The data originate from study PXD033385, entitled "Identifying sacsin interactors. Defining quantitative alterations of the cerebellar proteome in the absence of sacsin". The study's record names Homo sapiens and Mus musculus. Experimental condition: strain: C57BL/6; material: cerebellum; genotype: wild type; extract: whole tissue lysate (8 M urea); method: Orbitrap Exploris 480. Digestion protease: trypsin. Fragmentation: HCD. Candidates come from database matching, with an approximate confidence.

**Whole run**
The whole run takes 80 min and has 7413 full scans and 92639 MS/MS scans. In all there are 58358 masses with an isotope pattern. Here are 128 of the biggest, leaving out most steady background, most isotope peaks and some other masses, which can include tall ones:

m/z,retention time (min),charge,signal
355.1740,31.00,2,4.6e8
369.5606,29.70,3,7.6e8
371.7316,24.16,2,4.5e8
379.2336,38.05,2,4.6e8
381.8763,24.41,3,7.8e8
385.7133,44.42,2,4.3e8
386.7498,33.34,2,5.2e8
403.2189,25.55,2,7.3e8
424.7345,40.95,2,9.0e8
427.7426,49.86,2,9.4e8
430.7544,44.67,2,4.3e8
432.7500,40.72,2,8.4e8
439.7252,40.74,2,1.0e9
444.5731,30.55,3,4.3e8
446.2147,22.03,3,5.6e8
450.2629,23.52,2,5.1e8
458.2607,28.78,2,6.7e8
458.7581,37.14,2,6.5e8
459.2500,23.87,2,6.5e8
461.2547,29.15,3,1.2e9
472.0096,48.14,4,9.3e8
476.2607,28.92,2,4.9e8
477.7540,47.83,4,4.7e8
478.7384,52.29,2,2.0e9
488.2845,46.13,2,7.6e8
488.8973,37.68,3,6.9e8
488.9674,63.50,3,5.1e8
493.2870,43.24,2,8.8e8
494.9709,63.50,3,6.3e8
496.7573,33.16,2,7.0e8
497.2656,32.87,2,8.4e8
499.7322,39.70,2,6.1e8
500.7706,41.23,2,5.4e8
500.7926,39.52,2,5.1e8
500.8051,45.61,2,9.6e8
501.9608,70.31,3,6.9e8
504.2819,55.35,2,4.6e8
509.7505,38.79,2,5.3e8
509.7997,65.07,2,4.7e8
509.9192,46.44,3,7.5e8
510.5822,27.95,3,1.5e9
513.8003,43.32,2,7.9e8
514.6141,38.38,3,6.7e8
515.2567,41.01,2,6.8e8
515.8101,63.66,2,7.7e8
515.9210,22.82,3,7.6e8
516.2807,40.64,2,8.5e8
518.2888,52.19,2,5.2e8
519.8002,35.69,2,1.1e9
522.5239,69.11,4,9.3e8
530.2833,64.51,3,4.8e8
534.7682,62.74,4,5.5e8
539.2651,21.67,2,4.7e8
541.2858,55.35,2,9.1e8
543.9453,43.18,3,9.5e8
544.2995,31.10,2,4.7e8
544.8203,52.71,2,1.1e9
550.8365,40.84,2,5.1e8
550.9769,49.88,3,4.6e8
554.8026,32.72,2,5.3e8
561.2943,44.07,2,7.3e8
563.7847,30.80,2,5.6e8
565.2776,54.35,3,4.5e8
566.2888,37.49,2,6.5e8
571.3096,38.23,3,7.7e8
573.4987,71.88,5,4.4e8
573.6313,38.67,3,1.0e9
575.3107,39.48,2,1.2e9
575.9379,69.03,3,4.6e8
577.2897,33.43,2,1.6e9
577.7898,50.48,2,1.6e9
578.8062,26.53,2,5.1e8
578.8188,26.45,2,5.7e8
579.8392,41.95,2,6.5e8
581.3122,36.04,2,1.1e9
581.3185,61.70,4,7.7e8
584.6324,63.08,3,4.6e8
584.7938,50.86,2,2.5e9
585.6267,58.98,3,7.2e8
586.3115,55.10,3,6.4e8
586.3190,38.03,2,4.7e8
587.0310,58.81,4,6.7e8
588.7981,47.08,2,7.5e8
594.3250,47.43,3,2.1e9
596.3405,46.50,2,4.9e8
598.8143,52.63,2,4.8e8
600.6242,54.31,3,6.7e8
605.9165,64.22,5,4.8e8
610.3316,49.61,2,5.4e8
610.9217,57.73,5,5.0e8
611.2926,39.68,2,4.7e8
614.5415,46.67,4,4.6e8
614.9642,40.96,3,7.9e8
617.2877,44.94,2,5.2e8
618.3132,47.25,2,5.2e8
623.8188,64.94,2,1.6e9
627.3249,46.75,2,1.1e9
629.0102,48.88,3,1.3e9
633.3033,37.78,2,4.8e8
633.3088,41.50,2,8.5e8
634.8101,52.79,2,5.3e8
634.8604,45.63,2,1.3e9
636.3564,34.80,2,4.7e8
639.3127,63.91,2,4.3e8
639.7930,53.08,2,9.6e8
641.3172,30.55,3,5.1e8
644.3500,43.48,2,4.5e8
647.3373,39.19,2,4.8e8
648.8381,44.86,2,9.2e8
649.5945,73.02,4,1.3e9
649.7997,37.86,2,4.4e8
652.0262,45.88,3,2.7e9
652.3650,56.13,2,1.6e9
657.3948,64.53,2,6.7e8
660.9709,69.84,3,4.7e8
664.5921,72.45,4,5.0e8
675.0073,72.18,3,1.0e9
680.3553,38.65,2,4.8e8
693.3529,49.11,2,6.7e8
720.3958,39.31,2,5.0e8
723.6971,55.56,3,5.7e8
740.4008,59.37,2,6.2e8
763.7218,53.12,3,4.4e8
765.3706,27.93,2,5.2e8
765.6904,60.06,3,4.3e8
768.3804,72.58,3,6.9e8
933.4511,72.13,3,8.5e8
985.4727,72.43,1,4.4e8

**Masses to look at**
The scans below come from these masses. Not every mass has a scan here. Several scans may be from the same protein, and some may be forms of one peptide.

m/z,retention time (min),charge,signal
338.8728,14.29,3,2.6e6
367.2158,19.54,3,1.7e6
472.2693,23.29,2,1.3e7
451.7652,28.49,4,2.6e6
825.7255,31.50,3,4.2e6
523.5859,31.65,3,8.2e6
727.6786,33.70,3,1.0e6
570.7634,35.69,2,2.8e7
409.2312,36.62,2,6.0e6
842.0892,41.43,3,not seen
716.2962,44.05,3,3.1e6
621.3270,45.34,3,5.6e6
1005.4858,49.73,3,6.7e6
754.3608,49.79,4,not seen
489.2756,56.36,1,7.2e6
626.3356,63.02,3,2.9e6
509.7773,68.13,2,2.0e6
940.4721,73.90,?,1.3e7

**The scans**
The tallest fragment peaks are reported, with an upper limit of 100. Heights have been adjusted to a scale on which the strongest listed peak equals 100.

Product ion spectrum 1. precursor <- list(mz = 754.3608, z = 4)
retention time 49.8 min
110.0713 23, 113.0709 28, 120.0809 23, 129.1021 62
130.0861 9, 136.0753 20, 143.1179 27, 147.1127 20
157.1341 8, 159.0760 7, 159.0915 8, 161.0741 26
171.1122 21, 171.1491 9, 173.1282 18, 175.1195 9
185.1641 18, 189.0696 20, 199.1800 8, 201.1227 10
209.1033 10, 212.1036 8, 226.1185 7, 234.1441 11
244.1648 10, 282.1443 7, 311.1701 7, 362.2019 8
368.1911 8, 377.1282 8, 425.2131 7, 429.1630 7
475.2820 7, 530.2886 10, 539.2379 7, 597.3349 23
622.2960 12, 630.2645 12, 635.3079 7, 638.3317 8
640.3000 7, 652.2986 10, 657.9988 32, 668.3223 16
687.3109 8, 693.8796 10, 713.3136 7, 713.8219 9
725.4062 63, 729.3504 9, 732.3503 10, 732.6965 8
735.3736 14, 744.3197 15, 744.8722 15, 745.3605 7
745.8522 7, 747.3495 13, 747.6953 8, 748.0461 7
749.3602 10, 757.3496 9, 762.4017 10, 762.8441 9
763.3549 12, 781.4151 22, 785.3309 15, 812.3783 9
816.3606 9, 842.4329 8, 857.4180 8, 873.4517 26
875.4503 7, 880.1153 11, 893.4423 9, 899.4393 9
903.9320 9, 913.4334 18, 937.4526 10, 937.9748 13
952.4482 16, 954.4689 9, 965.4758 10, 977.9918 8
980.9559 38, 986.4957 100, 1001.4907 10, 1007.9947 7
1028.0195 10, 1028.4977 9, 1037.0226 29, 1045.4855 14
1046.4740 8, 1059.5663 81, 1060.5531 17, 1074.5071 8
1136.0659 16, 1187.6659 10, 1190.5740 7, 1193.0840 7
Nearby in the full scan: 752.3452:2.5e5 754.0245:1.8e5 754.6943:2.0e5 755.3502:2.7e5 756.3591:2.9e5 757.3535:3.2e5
Leading candidate: GMMGPGVNPTTPESDENLKPSLSAEIQSK (fairly confident)
Peak assignments: 147.1127 y1 +K; 234.1441 y2 +S; 362.2019 y3 +Q; 475.2820 y4 +I; 762.4017 y7 +SAE; 1059.5663 y10 +PSL; 530.2886 y10++; 1187.6659 y11 +K; 873.4517 y16++; 937.9748 y17++ +E; 986.4957 y18++ +P; 657.9988 y18+++; 1037.0226 y19++ +T; 1136.0659 y21++ +PT; 1193.0840 y22++ +N; 880.1153 y25+++ +PGV; 189.0696 b2 +GM; 377.1282 b4 +MG; 630.2645 b7 +PGV; 744.3197 b8 +N; 129.1021 y1-H2O; 130.0861 y1-NH3; 745.3605 y7-NH3; 977.9918 y18-NH3++; 1028.0195 y19-H2O++; 1028.4977 y19-NH3++; 161.0741 a2; 212.1036 internal GPG; 311.1701 internal VNP; 368.1911 internal PGVN; 429.1630 internal PESD

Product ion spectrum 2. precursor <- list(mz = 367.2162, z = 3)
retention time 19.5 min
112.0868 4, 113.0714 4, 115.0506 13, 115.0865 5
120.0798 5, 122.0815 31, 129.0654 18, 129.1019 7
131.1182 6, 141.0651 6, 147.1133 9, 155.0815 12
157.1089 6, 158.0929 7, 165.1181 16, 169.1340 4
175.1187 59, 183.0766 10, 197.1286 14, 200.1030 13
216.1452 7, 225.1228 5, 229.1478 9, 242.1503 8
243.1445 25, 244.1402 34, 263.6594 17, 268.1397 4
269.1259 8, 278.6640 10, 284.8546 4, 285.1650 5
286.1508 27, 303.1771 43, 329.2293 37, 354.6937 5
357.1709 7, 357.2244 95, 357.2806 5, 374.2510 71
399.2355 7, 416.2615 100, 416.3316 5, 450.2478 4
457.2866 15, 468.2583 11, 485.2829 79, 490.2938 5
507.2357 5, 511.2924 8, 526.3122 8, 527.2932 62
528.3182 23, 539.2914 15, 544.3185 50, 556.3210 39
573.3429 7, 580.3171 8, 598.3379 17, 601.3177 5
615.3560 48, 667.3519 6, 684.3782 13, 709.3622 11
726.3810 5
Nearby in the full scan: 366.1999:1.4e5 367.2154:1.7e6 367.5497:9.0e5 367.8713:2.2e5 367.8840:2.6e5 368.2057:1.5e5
Leading candidate: RSLQAQLQR (confident)
Peak assignments: 175.1187 y1 +R; 303.1771 y2 +Q; 416.2615 y3 +L; 544.3185 y4 +Q; 615.3560 y5 +A; 244.1402 b2 +RS; 357.2244 b3 +L; 485.2829 b4 +Q; 243.1445 b4++; 556.3210 b5 +A; 278.6640 b5++; 684.3782 b6 +Q; 399.2355 b7++ +L; 157.1089 y1-H2O; 158.0929 y1-NH3; 285.1650 y2-H2O; 286.1508 y2-NH3; 526.3122 y4-H2O; 527.2932 y4-NH3; 468.2583 b4-NH3; 539.2914 b5-NH3; 667.3519 b6-NH3; 216.1452 a2; 329.2293 a3; 457.2866 a4; 200.1030 internal QA; 242.1503 internal LQ; 112.0868 immonium R-NH3

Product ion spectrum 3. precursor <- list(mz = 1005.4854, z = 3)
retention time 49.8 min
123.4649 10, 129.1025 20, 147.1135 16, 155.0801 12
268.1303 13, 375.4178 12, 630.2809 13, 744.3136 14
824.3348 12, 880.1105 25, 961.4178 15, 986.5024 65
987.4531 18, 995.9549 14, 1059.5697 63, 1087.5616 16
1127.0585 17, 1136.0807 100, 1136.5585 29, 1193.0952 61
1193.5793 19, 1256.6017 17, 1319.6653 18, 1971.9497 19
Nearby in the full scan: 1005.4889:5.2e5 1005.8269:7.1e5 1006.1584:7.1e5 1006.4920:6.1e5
The same neutral mass as scan 1, at another charge and at about the same time. Shared peaks include scan 1's b8, y1, y10, y18++, y21++ and y22++.
Leading candidate: GMMGPGVNPTTPESDENLKPSLSAEIQSK (fairly confident)
Peak assignments: 147.1135 y1 +K; 1059.5697 y10; 1971.9497 y18; 986.5024 y18++; 1087.5616 y20++ +TT; 1136.0807 y21++ +P; 1193.0952 y22++ +N; 1319.6653 y25++ +PGV; 630.2809 b7; 744.3136 b8 +N; 129.1025 y1-H2O; 1127.0585 y21-H2O++; 824.3348 b9-NH3; 155.0801 internal GP

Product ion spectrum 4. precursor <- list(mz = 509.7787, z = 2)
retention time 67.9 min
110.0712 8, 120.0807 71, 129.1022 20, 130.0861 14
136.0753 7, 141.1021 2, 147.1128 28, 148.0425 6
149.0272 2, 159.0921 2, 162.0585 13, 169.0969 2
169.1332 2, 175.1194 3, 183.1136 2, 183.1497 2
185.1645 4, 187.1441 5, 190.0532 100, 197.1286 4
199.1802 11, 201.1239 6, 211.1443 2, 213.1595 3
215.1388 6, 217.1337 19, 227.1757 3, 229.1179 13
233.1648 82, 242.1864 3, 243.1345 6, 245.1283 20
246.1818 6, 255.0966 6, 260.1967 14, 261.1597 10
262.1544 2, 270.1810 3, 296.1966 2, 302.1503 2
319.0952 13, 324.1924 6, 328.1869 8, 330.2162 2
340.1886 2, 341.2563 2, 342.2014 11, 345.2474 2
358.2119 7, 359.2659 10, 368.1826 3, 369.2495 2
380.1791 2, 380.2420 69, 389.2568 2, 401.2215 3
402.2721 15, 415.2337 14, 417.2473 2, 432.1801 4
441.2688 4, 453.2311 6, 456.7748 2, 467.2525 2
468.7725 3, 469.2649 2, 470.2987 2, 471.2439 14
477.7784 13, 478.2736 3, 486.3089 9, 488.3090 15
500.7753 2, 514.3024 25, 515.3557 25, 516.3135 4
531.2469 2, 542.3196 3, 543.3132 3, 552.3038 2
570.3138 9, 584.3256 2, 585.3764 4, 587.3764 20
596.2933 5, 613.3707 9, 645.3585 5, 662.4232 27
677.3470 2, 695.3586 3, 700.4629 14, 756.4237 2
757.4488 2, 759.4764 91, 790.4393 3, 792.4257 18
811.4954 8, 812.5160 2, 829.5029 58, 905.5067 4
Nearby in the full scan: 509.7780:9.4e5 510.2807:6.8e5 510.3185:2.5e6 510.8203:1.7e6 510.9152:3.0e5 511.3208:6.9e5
Leading candidate: [Acetyl]-M[Oxidation]ELVEVLK (confident)
Peak assignments: 147.1128 y1 +K; 260.1967 y2 +L; 359.2659 y3 +V; 488.3090 y4 +E; 587.3764 y5 +V; 700.4629 y6 +L; 829.5029 y7 +E; 190.0532 b1 +[Acetyl]-M[Oxidation]; 319.0952 b2 +E; 432.1801 b3 +L; 531.2469 b4 +V; 129.1022 y1-H2O; 130.0861 y1-NH3; 242.1864 y2-H2O; 341.2563 y3-H2O; 470.2987 y4-H2O; 811.4954 y7-H2O; 255.0966 b2-CH4SO; 368.1826 b3-CH4SO; 467.2525 b4-CH4SO; 596.2933 b5-CH4SO; 695.3586 b6-CH4SO; 162.0585 a1; 477.7784 parent-CH4SO++; 500.7753 parent-H2O++; 324.1924 internal ELV-H2O; 328.1869 internal VEV; 342.2014 internal ELV; 441.2688 internal LVEV; 471.2439 internal ELVE

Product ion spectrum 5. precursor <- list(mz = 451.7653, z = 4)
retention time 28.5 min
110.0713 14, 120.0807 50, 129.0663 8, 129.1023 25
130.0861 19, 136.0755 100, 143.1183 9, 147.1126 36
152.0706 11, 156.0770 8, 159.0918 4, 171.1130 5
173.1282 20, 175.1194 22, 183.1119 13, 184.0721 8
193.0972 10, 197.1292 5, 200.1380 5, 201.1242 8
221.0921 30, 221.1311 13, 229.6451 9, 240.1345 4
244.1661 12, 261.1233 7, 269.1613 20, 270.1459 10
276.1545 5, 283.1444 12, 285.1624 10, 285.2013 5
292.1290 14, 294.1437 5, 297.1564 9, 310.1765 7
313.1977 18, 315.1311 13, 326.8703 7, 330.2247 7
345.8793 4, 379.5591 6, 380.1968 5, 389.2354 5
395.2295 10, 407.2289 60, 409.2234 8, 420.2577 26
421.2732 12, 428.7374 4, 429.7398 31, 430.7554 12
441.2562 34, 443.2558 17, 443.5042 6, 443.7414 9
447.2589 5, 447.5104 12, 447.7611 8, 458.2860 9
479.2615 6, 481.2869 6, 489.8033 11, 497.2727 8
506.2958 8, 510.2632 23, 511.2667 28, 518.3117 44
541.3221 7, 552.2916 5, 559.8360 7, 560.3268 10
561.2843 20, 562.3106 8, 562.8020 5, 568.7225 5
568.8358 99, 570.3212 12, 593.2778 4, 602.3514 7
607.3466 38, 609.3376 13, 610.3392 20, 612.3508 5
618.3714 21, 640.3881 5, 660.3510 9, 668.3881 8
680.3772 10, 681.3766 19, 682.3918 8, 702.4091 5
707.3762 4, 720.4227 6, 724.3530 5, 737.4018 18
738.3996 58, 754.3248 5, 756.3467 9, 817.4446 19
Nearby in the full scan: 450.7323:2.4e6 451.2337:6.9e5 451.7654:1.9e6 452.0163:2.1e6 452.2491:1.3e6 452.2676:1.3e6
Leading candidate: RGVQQVTGHGGLRGLLR (confident)
Peak assignments: 175.1194 y1 +R; 421.2732 y8++; 489.8033 y9++ +H; 326.8703 y9+++; 518.3117 y10++ +G; 345.8793 y10+++; 568.8358 y11++ +T; 379.5591 y11+++; 618.3714 y12++ +V; 682.3918 y13++ +Q; 313.1977 b3 +RGV; 441.2562 b4 +Q; 221.1311 b4++; 285.1624 b5++ +Q; 668.3881 b6 +V; 506.2958 b15+++; 481.2869 y9-NH3++; 559.8360 y11-H2O++; 560.3268 y11-NH3++; 552.2916 b5-NH3; 276.1545 b5-H2O++; 285.2013 a3; 640.3881 a6; 447.2589 parent-H2O++++; 447.5104 parent-NH3++++; 110.0713 immonium H; 447.7611 parent-NH3++++ isotope

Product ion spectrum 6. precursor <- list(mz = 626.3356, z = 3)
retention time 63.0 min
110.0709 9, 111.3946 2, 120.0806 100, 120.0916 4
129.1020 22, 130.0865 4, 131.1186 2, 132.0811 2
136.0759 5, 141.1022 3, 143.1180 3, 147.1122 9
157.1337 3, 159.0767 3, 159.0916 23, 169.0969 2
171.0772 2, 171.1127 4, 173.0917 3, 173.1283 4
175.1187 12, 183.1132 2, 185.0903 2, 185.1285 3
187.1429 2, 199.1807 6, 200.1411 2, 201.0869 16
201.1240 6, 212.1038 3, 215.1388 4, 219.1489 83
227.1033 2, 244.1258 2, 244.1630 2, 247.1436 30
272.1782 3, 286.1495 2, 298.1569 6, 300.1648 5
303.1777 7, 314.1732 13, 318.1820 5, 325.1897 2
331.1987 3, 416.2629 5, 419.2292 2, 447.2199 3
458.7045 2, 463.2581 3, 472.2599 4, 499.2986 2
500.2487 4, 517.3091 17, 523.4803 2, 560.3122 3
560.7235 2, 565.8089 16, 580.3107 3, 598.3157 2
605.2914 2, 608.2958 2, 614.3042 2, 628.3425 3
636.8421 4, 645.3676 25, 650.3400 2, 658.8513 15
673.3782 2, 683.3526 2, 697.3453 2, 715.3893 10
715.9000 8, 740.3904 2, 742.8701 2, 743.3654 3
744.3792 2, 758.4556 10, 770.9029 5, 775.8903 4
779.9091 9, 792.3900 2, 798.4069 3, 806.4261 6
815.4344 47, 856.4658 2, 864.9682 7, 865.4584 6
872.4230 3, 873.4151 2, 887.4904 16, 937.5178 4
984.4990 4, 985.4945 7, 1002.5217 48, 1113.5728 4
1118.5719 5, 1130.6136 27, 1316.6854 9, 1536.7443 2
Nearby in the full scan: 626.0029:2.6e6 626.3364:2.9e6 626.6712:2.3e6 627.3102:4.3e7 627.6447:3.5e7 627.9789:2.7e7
Leading candidate: FVAELWKDEIQTIQR picked at isotope +1 (fairly confident)
Peak assignments: 175.1187 y1 +R; 303.1777 y2 +Q; 416.2629 y3 +I; 517.3091 y4 +T; 645.3676 y5 +Q; 758.4556 y6 +I; 887.4904 y7 +E; 1002.5217 y8 +D; 1130.6136 y9 +K; 565.8089 y9++; 1316.6854 y10 +W; 658.8513 y10++; 715.3893 y11++ +L; 779.9091 y12++ +E; 815.4344 y13++ +A; 864.9682 y14++ +V; 247.1436 b2 +FV; 318.1820 b3 +A; 447.2199 b4 +E; 560.3122 b5 +L; 286.1495 y2-NH3; 499.2986 y4-H2O; 628.3425 y5-NH3; 984.4990 y8-H2O; 985.4945 y8-NH3; 1113.5728 y9-NH3; 650.3400 y10-NH3++; 770.9029 y12-H2O++; 806.4261 y13-H2O++; 300.1648 b3-H2O; 856.4658 b7-H2O; 219.1489 a2; 419.2292 a4; 143.1180 internal VA-CO; 171.1127 internal VA; 173.0917 internal AE-CO; 187.1429 internal TI-CO; 201.0869 internal AE; 215.1388 internal TI; 314.1732 internal AEL; 500.2487 internal AELW; 120.0806 immonium F; 159.0916 immonium W

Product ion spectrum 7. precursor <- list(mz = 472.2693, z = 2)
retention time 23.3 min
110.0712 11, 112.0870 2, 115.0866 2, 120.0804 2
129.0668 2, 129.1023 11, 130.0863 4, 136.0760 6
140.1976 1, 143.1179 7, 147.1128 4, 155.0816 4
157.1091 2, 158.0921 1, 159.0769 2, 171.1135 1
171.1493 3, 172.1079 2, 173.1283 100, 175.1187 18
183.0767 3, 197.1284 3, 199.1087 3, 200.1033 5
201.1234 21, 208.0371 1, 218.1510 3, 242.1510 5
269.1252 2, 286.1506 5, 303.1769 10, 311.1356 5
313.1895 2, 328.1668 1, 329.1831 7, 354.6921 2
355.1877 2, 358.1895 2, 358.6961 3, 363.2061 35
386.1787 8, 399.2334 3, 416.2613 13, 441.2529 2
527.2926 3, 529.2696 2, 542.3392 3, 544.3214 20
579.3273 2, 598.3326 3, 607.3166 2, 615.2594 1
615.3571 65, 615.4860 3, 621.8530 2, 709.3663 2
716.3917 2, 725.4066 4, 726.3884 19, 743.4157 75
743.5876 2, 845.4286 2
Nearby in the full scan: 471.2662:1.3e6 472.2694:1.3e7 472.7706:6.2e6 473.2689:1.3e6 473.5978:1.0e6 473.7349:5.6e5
Against scan 2, the neutral mass is about 156.10 Da lighter. The peaks in common include that scan's y1, y2, y3, y4 and y5. Moved by the same mass: scan 2's b3 to 201.1234 (b2 here), b4 to 329.1831 (b3 here).
Leading candidate: SLQAQLQR (confident)
Peak assignments: 175.1187 y1 +R; 303.1769 y2 +Q; 416.2613 y3 +L; 544.3214 y4 +Q; 615.3571 y5 +A; 743.4157 y6 +Q; 201.1234 b2 +SL; 329.1831 b3 +Q; 157.1091 y1-H2O; 158.0921 y1-NH3; 286.1506 y2-NH3; 399.2334 y3-NH3; 527.2926 y4-NH3; 598.3326 y5-NH3; 726.3884 y6-NH3; 173.1283 a2; 172.1079 internal QA-CO; 200.1033 internal QA; 242.1510 internal LQ; 313.1895 internal LQA; 112.0870 immonium R-NH3

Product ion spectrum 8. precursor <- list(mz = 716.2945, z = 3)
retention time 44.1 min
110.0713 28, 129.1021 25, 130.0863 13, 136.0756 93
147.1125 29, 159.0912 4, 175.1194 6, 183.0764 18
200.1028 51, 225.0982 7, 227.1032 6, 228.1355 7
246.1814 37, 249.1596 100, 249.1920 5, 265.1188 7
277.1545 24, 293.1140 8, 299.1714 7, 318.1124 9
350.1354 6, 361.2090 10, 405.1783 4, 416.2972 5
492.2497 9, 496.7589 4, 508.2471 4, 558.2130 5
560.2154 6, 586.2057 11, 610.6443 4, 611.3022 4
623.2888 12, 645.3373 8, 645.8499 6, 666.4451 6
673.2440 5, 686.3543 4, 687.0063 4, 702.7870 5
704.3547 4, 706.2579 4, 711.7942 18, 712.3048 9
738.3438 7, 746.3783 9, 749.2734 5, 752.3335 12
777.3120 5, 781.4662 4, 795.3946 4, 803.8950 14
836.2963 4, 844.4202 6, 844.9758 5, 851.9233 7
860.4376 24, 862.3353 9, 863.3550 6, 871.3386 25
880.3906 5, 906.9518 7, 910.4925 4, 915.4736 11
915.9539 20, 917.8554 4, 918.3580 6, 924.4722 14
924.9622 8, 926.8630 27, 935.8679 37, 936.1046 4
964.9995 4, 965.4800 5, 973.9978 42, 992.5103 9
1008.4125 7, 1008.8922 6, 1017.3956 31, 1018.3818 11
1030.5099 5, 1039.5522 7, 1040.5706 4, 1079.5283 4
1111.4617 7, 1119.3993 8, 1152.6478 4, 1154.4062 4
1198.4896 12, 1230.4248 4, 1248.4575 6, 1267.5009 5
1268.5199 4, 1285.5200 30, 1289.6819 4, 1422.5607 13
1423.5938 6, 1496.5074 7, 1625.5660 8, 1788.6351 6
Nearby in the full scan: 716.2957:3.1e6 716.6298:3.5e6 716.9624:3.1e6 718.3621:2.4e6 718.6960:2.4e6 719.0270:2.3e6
Leading candidate: IYEGMMHSSCQQEMMDVK (confident)
Peak assignments: 147.1125 y1 +K; 246.1814 y2 +V; 361.2090 y3 +D; 492.2497 y4 +M; 623.2888 y5 +M; 752.3335 y6 +E; 880.3906 y7 +Q; 1111.4617 y9 +CQ; 1198.4896 y10 +S; 1285.5200 y11 +S; 711.7942 y12++ +H; 777.3120 y13++ +M; 871.3386 y15++ +GM; 935.8679 y16++ +E; 1017.3956 y17++ +Y; 277.1545 b2 +IY; 1267.5009 b11; 129.1021 y1-H2O; 130.0863 y1-NH3; 863.3550 y7-NH3; 702.7870 y12-H2O++; 862.3353 y15-H2O++; 926.8630 y16-H2O++; 1008.8922 y17-NH3++; 249.1596 a2; 225.0982 internal HS; 265.1188 internal YE-CO; 293.1140 internal YE; 318.1124 internal EGM; 350.1354 internal YEG; 110.0713 immonium H; 136.0756 immonium Y

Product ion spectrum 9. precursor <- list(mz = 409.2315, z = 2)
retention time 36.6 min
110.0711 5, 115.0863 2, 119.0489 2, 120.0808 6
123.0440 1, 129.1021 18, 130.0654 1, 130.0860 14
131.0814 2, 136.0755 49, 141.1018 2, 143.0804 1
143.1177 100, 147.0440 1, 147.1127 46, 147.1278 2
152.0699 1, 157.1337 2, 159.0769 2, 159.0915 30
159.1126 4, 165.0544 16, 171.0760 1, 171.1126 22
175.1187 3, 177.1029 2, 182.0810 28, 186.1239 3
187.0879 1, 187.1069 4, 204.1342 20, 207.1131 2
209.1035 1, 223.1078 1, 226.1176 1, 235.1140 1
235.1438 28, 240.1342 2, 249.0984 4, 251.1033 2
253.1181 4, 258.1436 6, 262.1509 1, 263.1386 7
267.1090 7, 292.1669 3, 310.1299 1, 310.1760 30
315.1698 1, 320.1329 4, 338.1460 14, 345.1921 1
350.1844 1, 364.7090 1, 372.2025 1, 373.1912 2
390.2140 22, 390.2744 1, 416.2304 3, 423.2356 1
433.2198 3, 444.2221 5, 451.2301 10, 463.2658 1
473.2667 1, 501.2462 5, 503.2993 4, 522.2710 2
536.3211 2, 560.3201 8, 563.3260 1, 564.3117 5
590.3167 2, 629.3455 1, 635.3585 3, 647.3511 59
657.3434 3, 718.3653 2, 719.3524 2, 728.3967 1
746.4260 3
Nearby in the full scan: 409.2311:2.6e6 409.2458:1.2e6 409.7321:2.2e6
Leading candidate: AVSLGQSR (fairly confident); or AVSGLQSR (doubtful)
Peak assignments under the best match: 175.1187 y1 +R; 262.1509 y2 +S; 390.2140 y3 +Q; 560.3201 y5 +LG; 647.3511 y6 +S; 746.4260 y7 +V; 171.1126 b2 +AV; 258.1436 b3 +S; 372.2025 y3-H2O; 629.3455 y6-H2O; 315.1698 y6-H2O++; 728.3967 y7-H2O; 364.7090 y7-H2O++; 240.1342 b3-H2O; 143.1177 a2

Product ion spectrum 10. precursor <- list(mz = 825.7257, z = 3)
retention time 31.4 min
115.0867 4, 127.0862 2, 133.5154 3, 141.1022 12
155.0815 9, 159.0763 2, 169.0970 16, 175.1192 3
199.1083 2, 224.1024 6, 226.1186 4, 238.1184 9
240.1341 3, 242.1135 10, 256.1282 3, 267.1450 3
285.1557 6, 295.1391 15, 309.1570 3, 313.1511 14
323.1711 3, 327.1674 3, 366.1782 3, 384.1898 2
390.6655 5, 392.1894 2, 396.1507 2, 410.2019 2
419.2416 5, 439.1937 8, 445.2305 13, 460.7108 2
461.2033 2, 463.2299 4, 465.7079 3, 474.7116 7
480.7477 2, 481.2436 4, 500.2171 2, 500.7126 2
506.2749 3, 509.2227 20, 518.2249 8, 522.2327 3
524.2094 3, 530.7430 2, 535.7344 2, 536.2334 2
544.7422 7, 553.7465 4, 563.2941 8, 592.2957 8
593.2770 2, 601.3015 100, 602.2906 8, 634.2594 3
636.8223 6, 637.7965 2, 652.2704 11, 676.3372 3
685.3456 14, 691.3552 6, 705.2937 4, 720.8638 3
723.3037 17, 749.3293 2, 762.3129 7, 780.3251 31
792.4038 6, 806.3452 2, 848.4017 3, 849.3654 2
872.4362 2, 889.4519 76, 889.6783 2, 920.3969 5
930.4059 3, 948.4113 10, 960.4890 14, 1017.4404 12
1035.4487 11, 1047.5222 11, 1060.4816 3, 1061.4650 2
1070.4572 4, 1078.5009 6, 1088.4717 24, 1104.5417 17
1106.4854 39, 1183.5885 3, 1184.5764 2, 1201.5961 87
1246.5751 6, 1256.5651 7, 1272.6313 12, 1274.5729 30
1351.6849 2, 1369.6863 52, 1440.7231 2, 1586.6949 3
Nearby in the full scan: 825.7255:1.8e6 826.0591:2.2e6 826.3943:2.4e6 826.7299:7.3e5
Leading candidate: EEHGAQAGPASAPAPGSAPTQGSPFR (confident)
Peak assignments: 175.1192 y1 +R; 419.2416 y3 +PF; 506.2749 y4 +S; 563.2941 y5 +G; 691.3552 y6 +Q; 792.4038 y7 +T; 889.4519 y8 +P; 445.2305 y8++; 960.4890 y9 +A; 480.7477 y9++; 1047.5222 y10 +S; 1104.5417 y11 +G; 1201.5961 y12 +P; 601.3015 y12++; 1272.6313 y13 +A; 636.8223 y13++; 1369.6863 y14 +P; 685.3456 y14++; 1440.7231 y15 +A; 720.8638 y15++; 396.1507 b3 +EEH; 524.2094 b5 +GA; 652.2704 b6 +Q; 723.3037 b7 +A; 780.3251 b8 +G; 390.6655 b8++; 439.1937 b9++ +P; 948.4113 b10 +A; 474.7116 b10++; 1035.4487 b11 +S; 518.2249 b11++; 1106.4854 b12 +A; 553.7465 b12++; 1274.5729 b14 +PA; 637.7965 b14++; 1183.5885 y12-H2O; 1184.5764 y12-NH3; 592.2957 y12-H2O++; 1351.6849 y14-H2O; 676.3372 y14-H2O++; 634.2594 b6-H2O; 705.2937 b7-H2O; 762.3129 b8-H2O; 930.4059 b10-H2O; 465.7079 b10-H2O++; 1017.4404 b11-H2O; 509.2227 b11-H2O++; 1088.4717 b12-H2O; 544.7422 b12-H2O++; 1256.5651 b14-H2O; 1246.5751 a14; 127.0862 internal GP-CO; 141.1022 internal PA-CO; 155.0815 internal GP; 159.0763 internal AS; 169.0970 internal PA; 199.1083 internal PT; 224.1024 internal PGS-H2O; 226.1186 internal AGP; 238.1184 internal PAS-H2O; 240.1341 internal APA; 242.1135 internal PGS; 256.1282 internal PAS; 309.1570 internal PTQ-H2O; 313.1511 internal GPAS; 323.1711 internal PAPG; 327.1674 internal PTQ; 384.1898 internal PTQG; 410.2019 internal PAPGS; 481.2436 internal PAPGSA

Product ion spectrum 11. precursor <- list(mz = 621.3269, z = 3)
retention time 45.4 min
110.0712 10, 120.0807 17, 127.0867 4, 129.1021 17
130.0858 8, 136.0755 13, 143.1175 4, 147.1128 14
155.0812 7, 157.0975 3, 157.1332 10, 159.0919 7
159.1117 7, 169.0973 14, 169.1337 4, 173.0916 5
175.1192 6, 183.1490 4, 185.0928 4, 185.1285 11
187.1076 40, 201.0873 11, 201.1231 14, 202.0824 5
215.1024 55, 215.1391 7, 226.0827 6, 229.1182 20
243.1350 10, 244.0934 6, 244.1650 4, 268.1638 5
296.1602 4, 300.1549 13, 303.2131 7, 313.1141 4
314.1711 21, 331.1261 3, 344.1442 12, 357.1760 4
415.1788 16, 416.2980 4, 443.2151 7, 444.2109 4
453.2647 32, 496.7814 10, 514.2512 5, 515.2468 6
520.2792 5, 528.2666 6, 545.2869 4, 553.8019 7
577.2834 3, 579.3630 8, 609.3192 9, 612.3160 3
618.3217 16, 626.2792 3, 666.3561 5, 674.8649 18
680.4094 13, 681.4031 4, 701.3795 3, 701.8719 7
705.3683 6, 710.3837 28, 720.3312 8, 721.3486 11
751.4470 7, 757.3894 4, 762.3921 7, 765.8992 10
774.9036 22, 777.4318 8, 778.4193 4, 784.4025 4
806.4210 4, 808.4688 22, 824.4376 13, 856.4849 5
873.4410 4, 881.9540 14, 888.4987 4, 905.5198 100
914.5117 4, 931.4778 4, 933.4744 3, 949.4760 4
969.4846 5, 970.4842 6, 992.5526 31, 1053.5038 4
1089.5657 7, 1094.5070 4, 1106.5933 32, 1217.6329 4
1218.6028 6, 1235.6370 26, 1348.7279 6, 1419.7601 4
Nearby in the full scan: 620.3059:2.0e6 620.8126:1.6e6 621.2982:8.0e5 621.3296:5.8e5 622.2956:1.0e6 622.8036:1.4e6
Leading candidate: VDVEALENSPGATYIRK (confident)
Peak assignments: 147.1128 y1 +K; 303.2131 y2 +R; 416.2980 y3 +I; 579.3630 y4 +Y; 680.4094 y5 +T; 751.4470 y6 +A; 808.4688 y7 +G; 905.5198 y8 +P; 453.2647 y8++; 992.5526 y9 +S; 496.7814 y9++; 1106.5933 y10 +N; 553.8019 y10++; 1235.6370 y11 +E; 618.3217 y11++; 1348.7279 y12 +L; 674.8649 y12++; 1419.7601 y13 +A; 710.3837 y13++; 774.9036 y14++ +E; 824.4376 y15++ +V; 881.9540 y16++ +D; 215.1024 b2 +VD; 314.1711 b3 +V; 443.2151 b4 +E; 514.2512 b5 +A; 129.1021 y1-H2O; 130.0858 y1-NH3; 888.4987 y8-NH3; 1089.5657 y10-NH3; 545.2869 y10-NH3++; 1217.6329 y11-H2O; 1218.6028 y11-NH3; 666.3561 y12-NH3++; 701.3795 y13-H2O++; 701.8719 y13-NH3++; 765.8992 y14-H2O++; 873.4410 y16-NH3++; 296.1602 b3-H2O; 609.3192 b6-H2O; 1094.5070 b11-NH3; 187.1076 a2; 127.0867 internal PG-CO; 155.0812 internal PG; 157.0975 internal SP-CO; 157.1332 internal AL-CO; 173.0916 internal AT; 185.0928 internal SP; 185.1285 internal AL; 201.0873 internal EA; 201.1231 internal VE-CO; 202.0824 internal NS; 215.1391 internal LE-CO; 226.0827 internal EN-H2O; 229.1182 internal VE; 243.1350 internal LE; 244.0934 internal EN; 300.1549 internal VEA; 313.1141 internal ENS-H2O; 331.1261 internal ENS; 344.1442 internal DVE; 357.1760 internal LEN; 444.2109 internal LENS; 136.0755 immonium Y

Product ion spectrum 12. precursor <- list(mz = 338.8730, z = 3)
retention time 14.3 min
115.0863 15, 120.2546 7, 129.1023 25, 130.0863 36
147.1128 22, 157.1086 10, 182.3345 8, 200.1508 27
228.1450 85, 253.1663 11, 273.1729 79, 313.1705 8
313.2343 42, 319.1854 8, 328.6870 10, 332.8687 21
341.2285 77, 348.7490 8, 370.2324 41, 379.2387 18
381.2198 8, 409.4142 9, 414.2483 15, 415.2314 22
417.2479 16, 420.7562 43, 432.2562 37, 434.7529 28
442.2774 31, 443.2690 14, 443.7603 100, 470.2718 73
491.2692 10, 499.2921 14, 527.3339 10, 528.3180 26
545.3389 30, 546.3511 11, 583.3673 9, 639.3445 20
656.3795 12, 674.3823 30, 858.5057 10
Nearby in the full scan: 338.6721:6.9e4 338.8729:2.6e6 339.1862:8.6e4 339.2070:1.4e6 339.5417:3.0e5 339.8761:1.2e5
Leading candidate: RALEIREK (confident)
Peak assignments: 147.1128 y1 +K; 432.2562 y3 +RE; 545.3389 y4 +I; 273.1729 y4++; 674.3823 y5 +E; 858.5057 y7 +AL; 228.1450 b2 +RA; 341.2285 b3 +L; 470.2718 b4 +E; 370.2324 b6++ +IR; 434.7529 b7++ +E; 129.1023 y1-H2O; 130.0863 y1-NH3; 414.2483 y3-H2O; 415.2314 y3-NH3; 527.3339 y4-H2O; 528.3180 y4-NH3; 328.6870 y5-H2O++; 200.1508 a2; 313.2343 a3; 442.2774 a4; 332.8687 parent-H2O+++

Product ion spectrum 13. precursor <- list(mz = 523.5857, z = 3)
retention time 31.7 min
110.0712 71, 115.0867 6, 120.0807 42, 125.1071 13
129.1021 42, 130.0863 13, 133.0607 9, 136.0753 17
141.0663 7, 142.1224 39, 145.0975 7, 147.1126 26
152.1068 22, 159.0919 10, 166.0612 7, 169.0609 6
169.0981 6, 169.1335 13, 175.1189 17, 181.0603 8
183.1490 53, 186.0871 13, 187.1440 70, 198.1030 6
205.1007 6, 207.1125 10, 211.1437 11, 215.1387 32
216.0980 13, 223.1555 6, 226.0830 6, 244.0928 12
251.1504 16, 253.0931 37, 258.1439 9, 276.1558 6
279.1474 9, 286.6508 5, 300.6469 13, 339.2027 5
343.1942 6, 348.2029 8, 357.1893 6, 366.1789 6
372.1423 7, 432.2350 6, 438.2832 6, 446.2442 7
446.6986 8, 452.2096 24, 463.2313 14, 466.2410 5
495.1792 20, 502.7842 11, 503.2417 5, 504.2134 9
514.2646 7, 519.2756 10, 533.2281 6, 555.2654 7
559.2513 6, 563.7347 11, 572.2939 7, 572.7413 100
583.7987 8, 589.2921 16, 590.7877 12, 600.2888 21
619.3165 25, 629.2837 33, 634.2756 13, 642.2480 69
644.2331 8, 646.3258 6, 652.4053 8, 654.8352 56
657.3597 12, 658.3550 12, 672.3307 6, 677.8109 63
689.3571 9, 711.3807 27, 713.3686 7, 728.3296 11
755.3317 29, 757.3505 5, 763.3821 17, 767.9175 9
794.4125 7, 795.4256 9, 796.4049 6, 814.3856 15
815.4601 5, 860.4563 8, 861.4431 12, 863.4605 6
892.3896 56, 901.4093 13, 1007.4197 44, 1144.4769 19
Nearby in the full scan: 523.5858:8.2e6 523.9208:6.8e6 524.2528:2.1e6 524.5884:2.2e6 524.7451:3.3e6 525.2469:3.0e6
Leading candidate: LTPIHDHIFC[Carbamidomethyl]C[Carbamidomethyl]R (confident)
Peak assignments: 175.1189 y1 +R; 495.1792 y3 +C[Carbamidomethyl]C[Carbamidomethyl]; 642.2480 y4 +F; 755.3317 y5 +I; 892.3896 y6 +H; 446.6986 y6++; 1007.4197 y7 +D; 504.2134 y7++; 1144.4769 y8 +H; 572.7413 y8++; 629.2837 y9++ +I; 677.8109 y10++ +P; 452.2096 y10+++; 728.3296 y11++ +T; 215.1387 b2 +LT; 563.7347 y8-H2O++; 796.4049 b7-H2O; 187.1440 a2; 183.1490 internal PI-CO; 211.1437 internal PI; 223.1555 internal IH-CO; 251.1504 internal IH; 253.0931 internal HD; 348.2029 internal PIH; 366.1789 internal IHD; 463.2313 internal PIHD; 600.2888 internal PIHDH; 713.3686 internal PIHDHI; 110.0712 immonium H; 120.0807 immonium F

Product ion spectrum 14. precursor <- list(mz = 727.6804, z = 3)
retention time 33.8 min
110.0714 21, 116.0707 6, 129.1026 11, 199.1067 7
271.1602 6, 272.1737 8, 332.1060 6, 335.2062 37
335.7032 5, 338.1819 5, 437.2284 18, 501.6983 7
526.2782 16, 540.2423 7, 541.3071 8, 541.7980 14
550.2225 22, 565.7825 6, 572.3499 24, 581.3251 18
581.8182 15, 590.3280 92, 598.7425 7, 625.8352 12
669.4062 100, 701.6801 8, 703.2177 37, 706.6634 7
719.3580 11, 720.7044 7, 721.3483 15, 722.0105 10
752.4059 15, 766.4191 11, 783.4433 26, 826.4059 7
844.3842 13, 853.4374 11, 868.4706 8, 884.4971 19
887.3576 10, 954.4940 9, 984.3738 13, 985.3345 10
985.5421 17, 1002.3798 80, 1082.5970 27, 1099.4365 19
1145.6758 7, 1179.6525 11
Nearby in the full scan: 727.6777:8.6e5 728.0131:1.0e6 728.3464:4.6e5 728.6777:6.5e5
Leading candidate: WLHCMTDDPPTTNPPTARK (confident)
Peak assignments: 572.3499 y5; 669.4062 y6 +P; 335.2062 y6++; 783.4433 y7 +N; 884.4971 y8 +T; 985.5421 y9 +T; 1082.5970 y10 +P; 541.7980 y10++; 1179.6525 y11 +P; 590.3280 y11++; 437.2284 b3 +WLH; 540.2423 b4 +C; 887.3576 b7 +MTD; 1002.3798 b8 +D; 501.6983 b8++; 1099.4365 b9 +P; 550.2225 b9++; 598.7425 b10++ +P; 129.1026 y1-H2O; 766.4191 y7-NH3; 581.3251 y11-H2O++; 581.8182 y11-NH3++; 984.3738 b8-H2O; 272.1737 a2; 722.0105 parent-NH3+++; 199.1067 internal PT; 110.0714 immonium H

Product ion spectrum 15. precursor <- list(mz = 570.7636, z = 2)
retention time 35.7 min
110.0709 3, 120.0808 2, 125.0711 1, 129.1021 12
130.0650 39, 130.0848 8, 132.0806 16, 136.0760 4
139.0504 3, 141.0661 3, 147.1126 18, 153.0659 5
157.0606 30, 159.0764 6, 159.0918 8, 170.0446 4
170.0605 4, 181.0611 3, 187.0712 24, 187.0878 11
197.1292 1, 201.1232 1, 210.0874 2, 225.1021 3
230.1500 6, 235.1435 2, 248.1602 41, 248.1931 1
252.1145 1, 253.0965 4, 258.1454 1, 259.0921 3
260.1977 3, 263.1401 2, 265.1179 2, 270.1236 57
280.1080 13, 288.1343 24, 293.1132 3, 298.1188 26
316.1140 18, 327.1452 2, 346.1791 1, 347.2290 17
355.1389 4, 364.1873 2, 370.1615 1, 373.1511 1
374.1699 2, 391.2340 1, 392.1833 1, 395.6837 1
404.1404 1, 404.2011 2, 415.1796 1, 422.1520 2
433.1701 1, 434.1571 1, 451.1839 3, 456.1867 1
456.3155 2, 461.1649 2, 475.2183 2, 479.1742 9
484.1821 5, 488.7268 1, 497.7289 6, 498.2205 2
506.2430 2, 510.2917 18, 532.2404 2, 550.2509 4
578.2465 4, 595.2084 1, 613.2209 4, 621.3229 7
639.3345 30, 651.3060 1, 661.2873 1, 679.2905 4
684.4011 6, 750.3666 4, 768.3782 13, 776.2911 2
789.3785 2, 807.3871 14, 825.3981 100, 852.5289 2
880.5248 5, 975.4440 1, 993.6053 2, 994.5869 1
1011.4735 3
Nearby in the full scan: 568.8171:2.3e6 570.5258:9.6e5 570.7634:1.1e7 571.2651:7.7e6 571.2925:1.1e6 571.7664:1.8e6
Leading candidate: EWGEEYVTK (confident)
Peak assignments: 147.1126 y1 +K; 248.1602 y2 +T; 347.2290 y3 +V; 510.2917 y4 +Y; 639.3345 y5 +E; 768.3782 y6 +E; 825.3981 y7 +G; 1011.4735 y8 +W; 506.2430 y8++; 373.1511 b3 +EWG; 129.1021 y1-H2O; 130.0848 y1-NH3; 230.1500 y2-H2O; 621.3229 y5-H2O; 750.3666 y6-H2O; 807.3871 y7-H2O; 404.2011 y7-H2O++; 497.7289 y8-NH3++; 298.1188 b2-H2O; 355.1389 b3-H2O; 484.1821 b4-H2O; 613.2209 b5-H2O; 776.2911 b6-H2O; 288.1343 a2; 159.0764 internal GE-CO; 187.0712 internal GE; 201.1232 internal VT; 235.1435 internal YV-CO; 259.0921 internal EE; 263.1401 internal YV; 265.1179 internal EY-CO; 293.1132 internal EY; 316.1140 internal GEE; 364.1873 internal YVT; 374.1699 internal EYV-H2O; 392.1833 internal EYV; 422.1520 internal EEY; 479.1742 internal GEEY; 136.0760 immonium Y; 159.0918 immonium W

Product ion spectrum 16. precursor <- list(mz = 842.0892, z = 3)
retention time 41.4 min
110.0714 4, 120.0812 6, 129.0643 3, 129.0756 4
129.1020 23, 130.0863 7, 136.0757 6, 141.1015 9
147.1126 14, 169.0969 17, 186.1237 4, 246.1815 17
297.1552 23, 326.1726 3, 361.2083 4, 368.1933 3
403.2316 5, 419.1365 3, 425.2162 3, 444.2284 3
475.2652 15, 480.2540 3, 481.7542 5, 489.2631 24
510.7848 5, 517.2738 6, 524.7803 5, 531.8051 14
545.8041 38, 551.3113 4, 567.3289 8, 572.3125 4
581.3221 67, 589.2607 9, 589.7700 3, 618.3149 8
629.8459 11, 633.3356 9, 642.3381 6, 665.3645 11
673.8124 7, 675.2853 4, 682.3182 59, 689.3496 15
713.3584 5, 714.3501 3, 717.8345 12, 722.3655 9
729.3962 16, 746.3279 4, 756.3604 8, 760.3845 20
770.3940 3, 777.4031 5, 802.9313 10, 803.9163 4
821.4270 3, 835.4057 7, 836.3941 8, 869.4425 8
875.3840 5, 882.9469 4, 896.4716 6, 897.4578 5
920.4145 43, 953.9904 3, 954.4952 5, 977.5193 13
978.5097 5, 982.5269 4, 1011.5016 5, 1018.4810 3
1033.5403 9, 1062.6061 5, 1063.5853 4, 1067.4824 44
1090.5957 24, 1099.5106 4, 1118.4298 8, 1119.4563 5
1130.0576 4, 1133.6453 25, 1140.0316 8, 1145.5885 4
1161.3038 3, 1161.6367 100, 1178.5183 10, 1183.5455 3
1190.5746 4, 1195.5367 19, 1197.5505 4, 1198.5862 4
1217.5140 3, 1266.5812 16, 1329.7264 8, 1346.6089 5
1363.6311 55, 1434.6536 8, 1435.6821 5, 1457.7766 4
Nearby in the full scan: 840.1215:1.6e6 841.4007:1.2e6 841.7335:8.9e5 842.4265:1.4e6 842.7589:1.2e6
Leading candidate: KHERPESLLAPAQFC[Carbamidomethyl]AAEQDVK (confident)
Peak assignments: 147.1126 y1 +K; 246.1815 y2 +V; 361.2083 y3 +D; 489.2631 y4 +Q; 618.3149 y5 +E; 689.3496 y6 +A; 760.3845 y7 +A; 920.4145 y8 +C[Carbamidomethyl]; 1067.4824 y9 +F; 1195.5367 y10 +Q; 1266.5812 y11 +A; 1363.6311 y12 +P; 682.3182 y12++; 717.8345 y13++ +A; 1130.0576 y20++; 1198.5862 y21++ +H; 777.4031 b6; 977.5193 b8 +SL; 1090.5957 b9 +L; 545.8041 b9++; 1161.6367 b10 +A; 581.3221 b10++; 629.8459 b11++ +P; 1329.7264 b12 +A; 665.3645 b12++; 1457.7766 b13 +Q; 729.3962 b13++; 802.9313 b14++ +F; 882.9469 b15++ +C[Carbamidomethyl]; 953.9904 b17++ +AA; 129.1020 y1-H2O; 130.0863 y1-NH3; 1178.5183 y10-NH3; 1346.6089 y12-NH3; 673.8124 y12-NH3++; 480.2540 b8-H2O++; 572.3125 b10-H2O++; 1062.6061 a9; 1133.6453 a10; 141.1015 internal AP-CO; 169.0969 internal AP; 297.1552 internal PAQ; 368.1933 internal APAQ; 110.0714 immonium H; 120.0812 immonium F; 954.4952 b17++ isotope

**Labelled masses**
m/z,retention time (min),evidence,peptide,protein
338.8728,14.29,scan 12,RALEIREK,Klc2 (or a close relative)
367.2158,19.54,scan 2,RSLQAQLQR,Sacm1l
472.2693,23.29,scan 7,SLQAQLQR,Sacm1l
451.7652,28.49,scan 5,RGVQQVTGHGGLRGLLR,Ndufa12
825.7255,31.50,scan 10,EEHGAQAGPASAPAPGSAPTQGSPFR,Arhgef33
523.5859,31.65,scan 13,LTPIHDHIFC[Carbamidomethyl]C[Carbamidomethyl]R,Psmb6
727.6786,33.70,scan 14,WLHCMTDDPPTTNPPTARK,Ndufa12
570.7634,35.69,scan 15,EWGEEYVTK,Arhgef33
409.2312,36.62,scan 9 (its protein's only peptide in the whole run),AVSLGQSR,Csf1r (rests on one peptide)
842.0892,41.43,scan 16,KHERPESLLAPAQFC[Carbamidomethyl]AAEQDVK,Arhgef33
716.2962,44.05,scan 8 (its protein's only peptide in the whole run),IYEGMMHSSCQQEMMDVK,Lypla1 (rests on one peptide)
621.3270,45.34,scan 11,VDVEALENSPGATYIRK,Srp72
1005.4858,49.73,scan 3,GMMGPGVNPTTPESDENLKPSLSAEIQSK,Arhgef33
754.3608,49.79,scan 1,GMMGPGVNPTTPESDENLKPSLSAEIQSK,Arhgef33
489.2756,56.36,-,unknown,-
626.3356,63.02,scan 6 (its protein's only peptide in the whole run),FVAELWKDEIQTIQR picked at isotope +1,Myh10 (rests on one peptide)
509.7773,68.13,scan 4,[Acetyl]-M[Oxidation]ELVEVLK,Ndufa12
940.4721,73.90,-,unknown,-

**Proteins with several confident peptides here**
- Scans 1, 3, 10, 15 and 16: 4 peptides of Rho guanine nucleotide exchange factor 33 (Arhgef33, Q8BW86). These scans cover residues 126-151, 192-220, 236-244 and 553-574 of its 850 residues.
- Scans 2 and 7: 2 peptides of Phosphatidylinositol-3-phosphatase SAC1 (Sacm1l, Q9EP69). These scans cover residues 406-414 of its 587 residues.
- Scans 4, 5 and 14: 3 peptides of NADH dehydrogenase [ubiquinone] 1 alpha subcomplex subunit 12 (Ndufa12, Q7TMF3). These scans cover residues 1-25 and 89-107 of its 145 residues.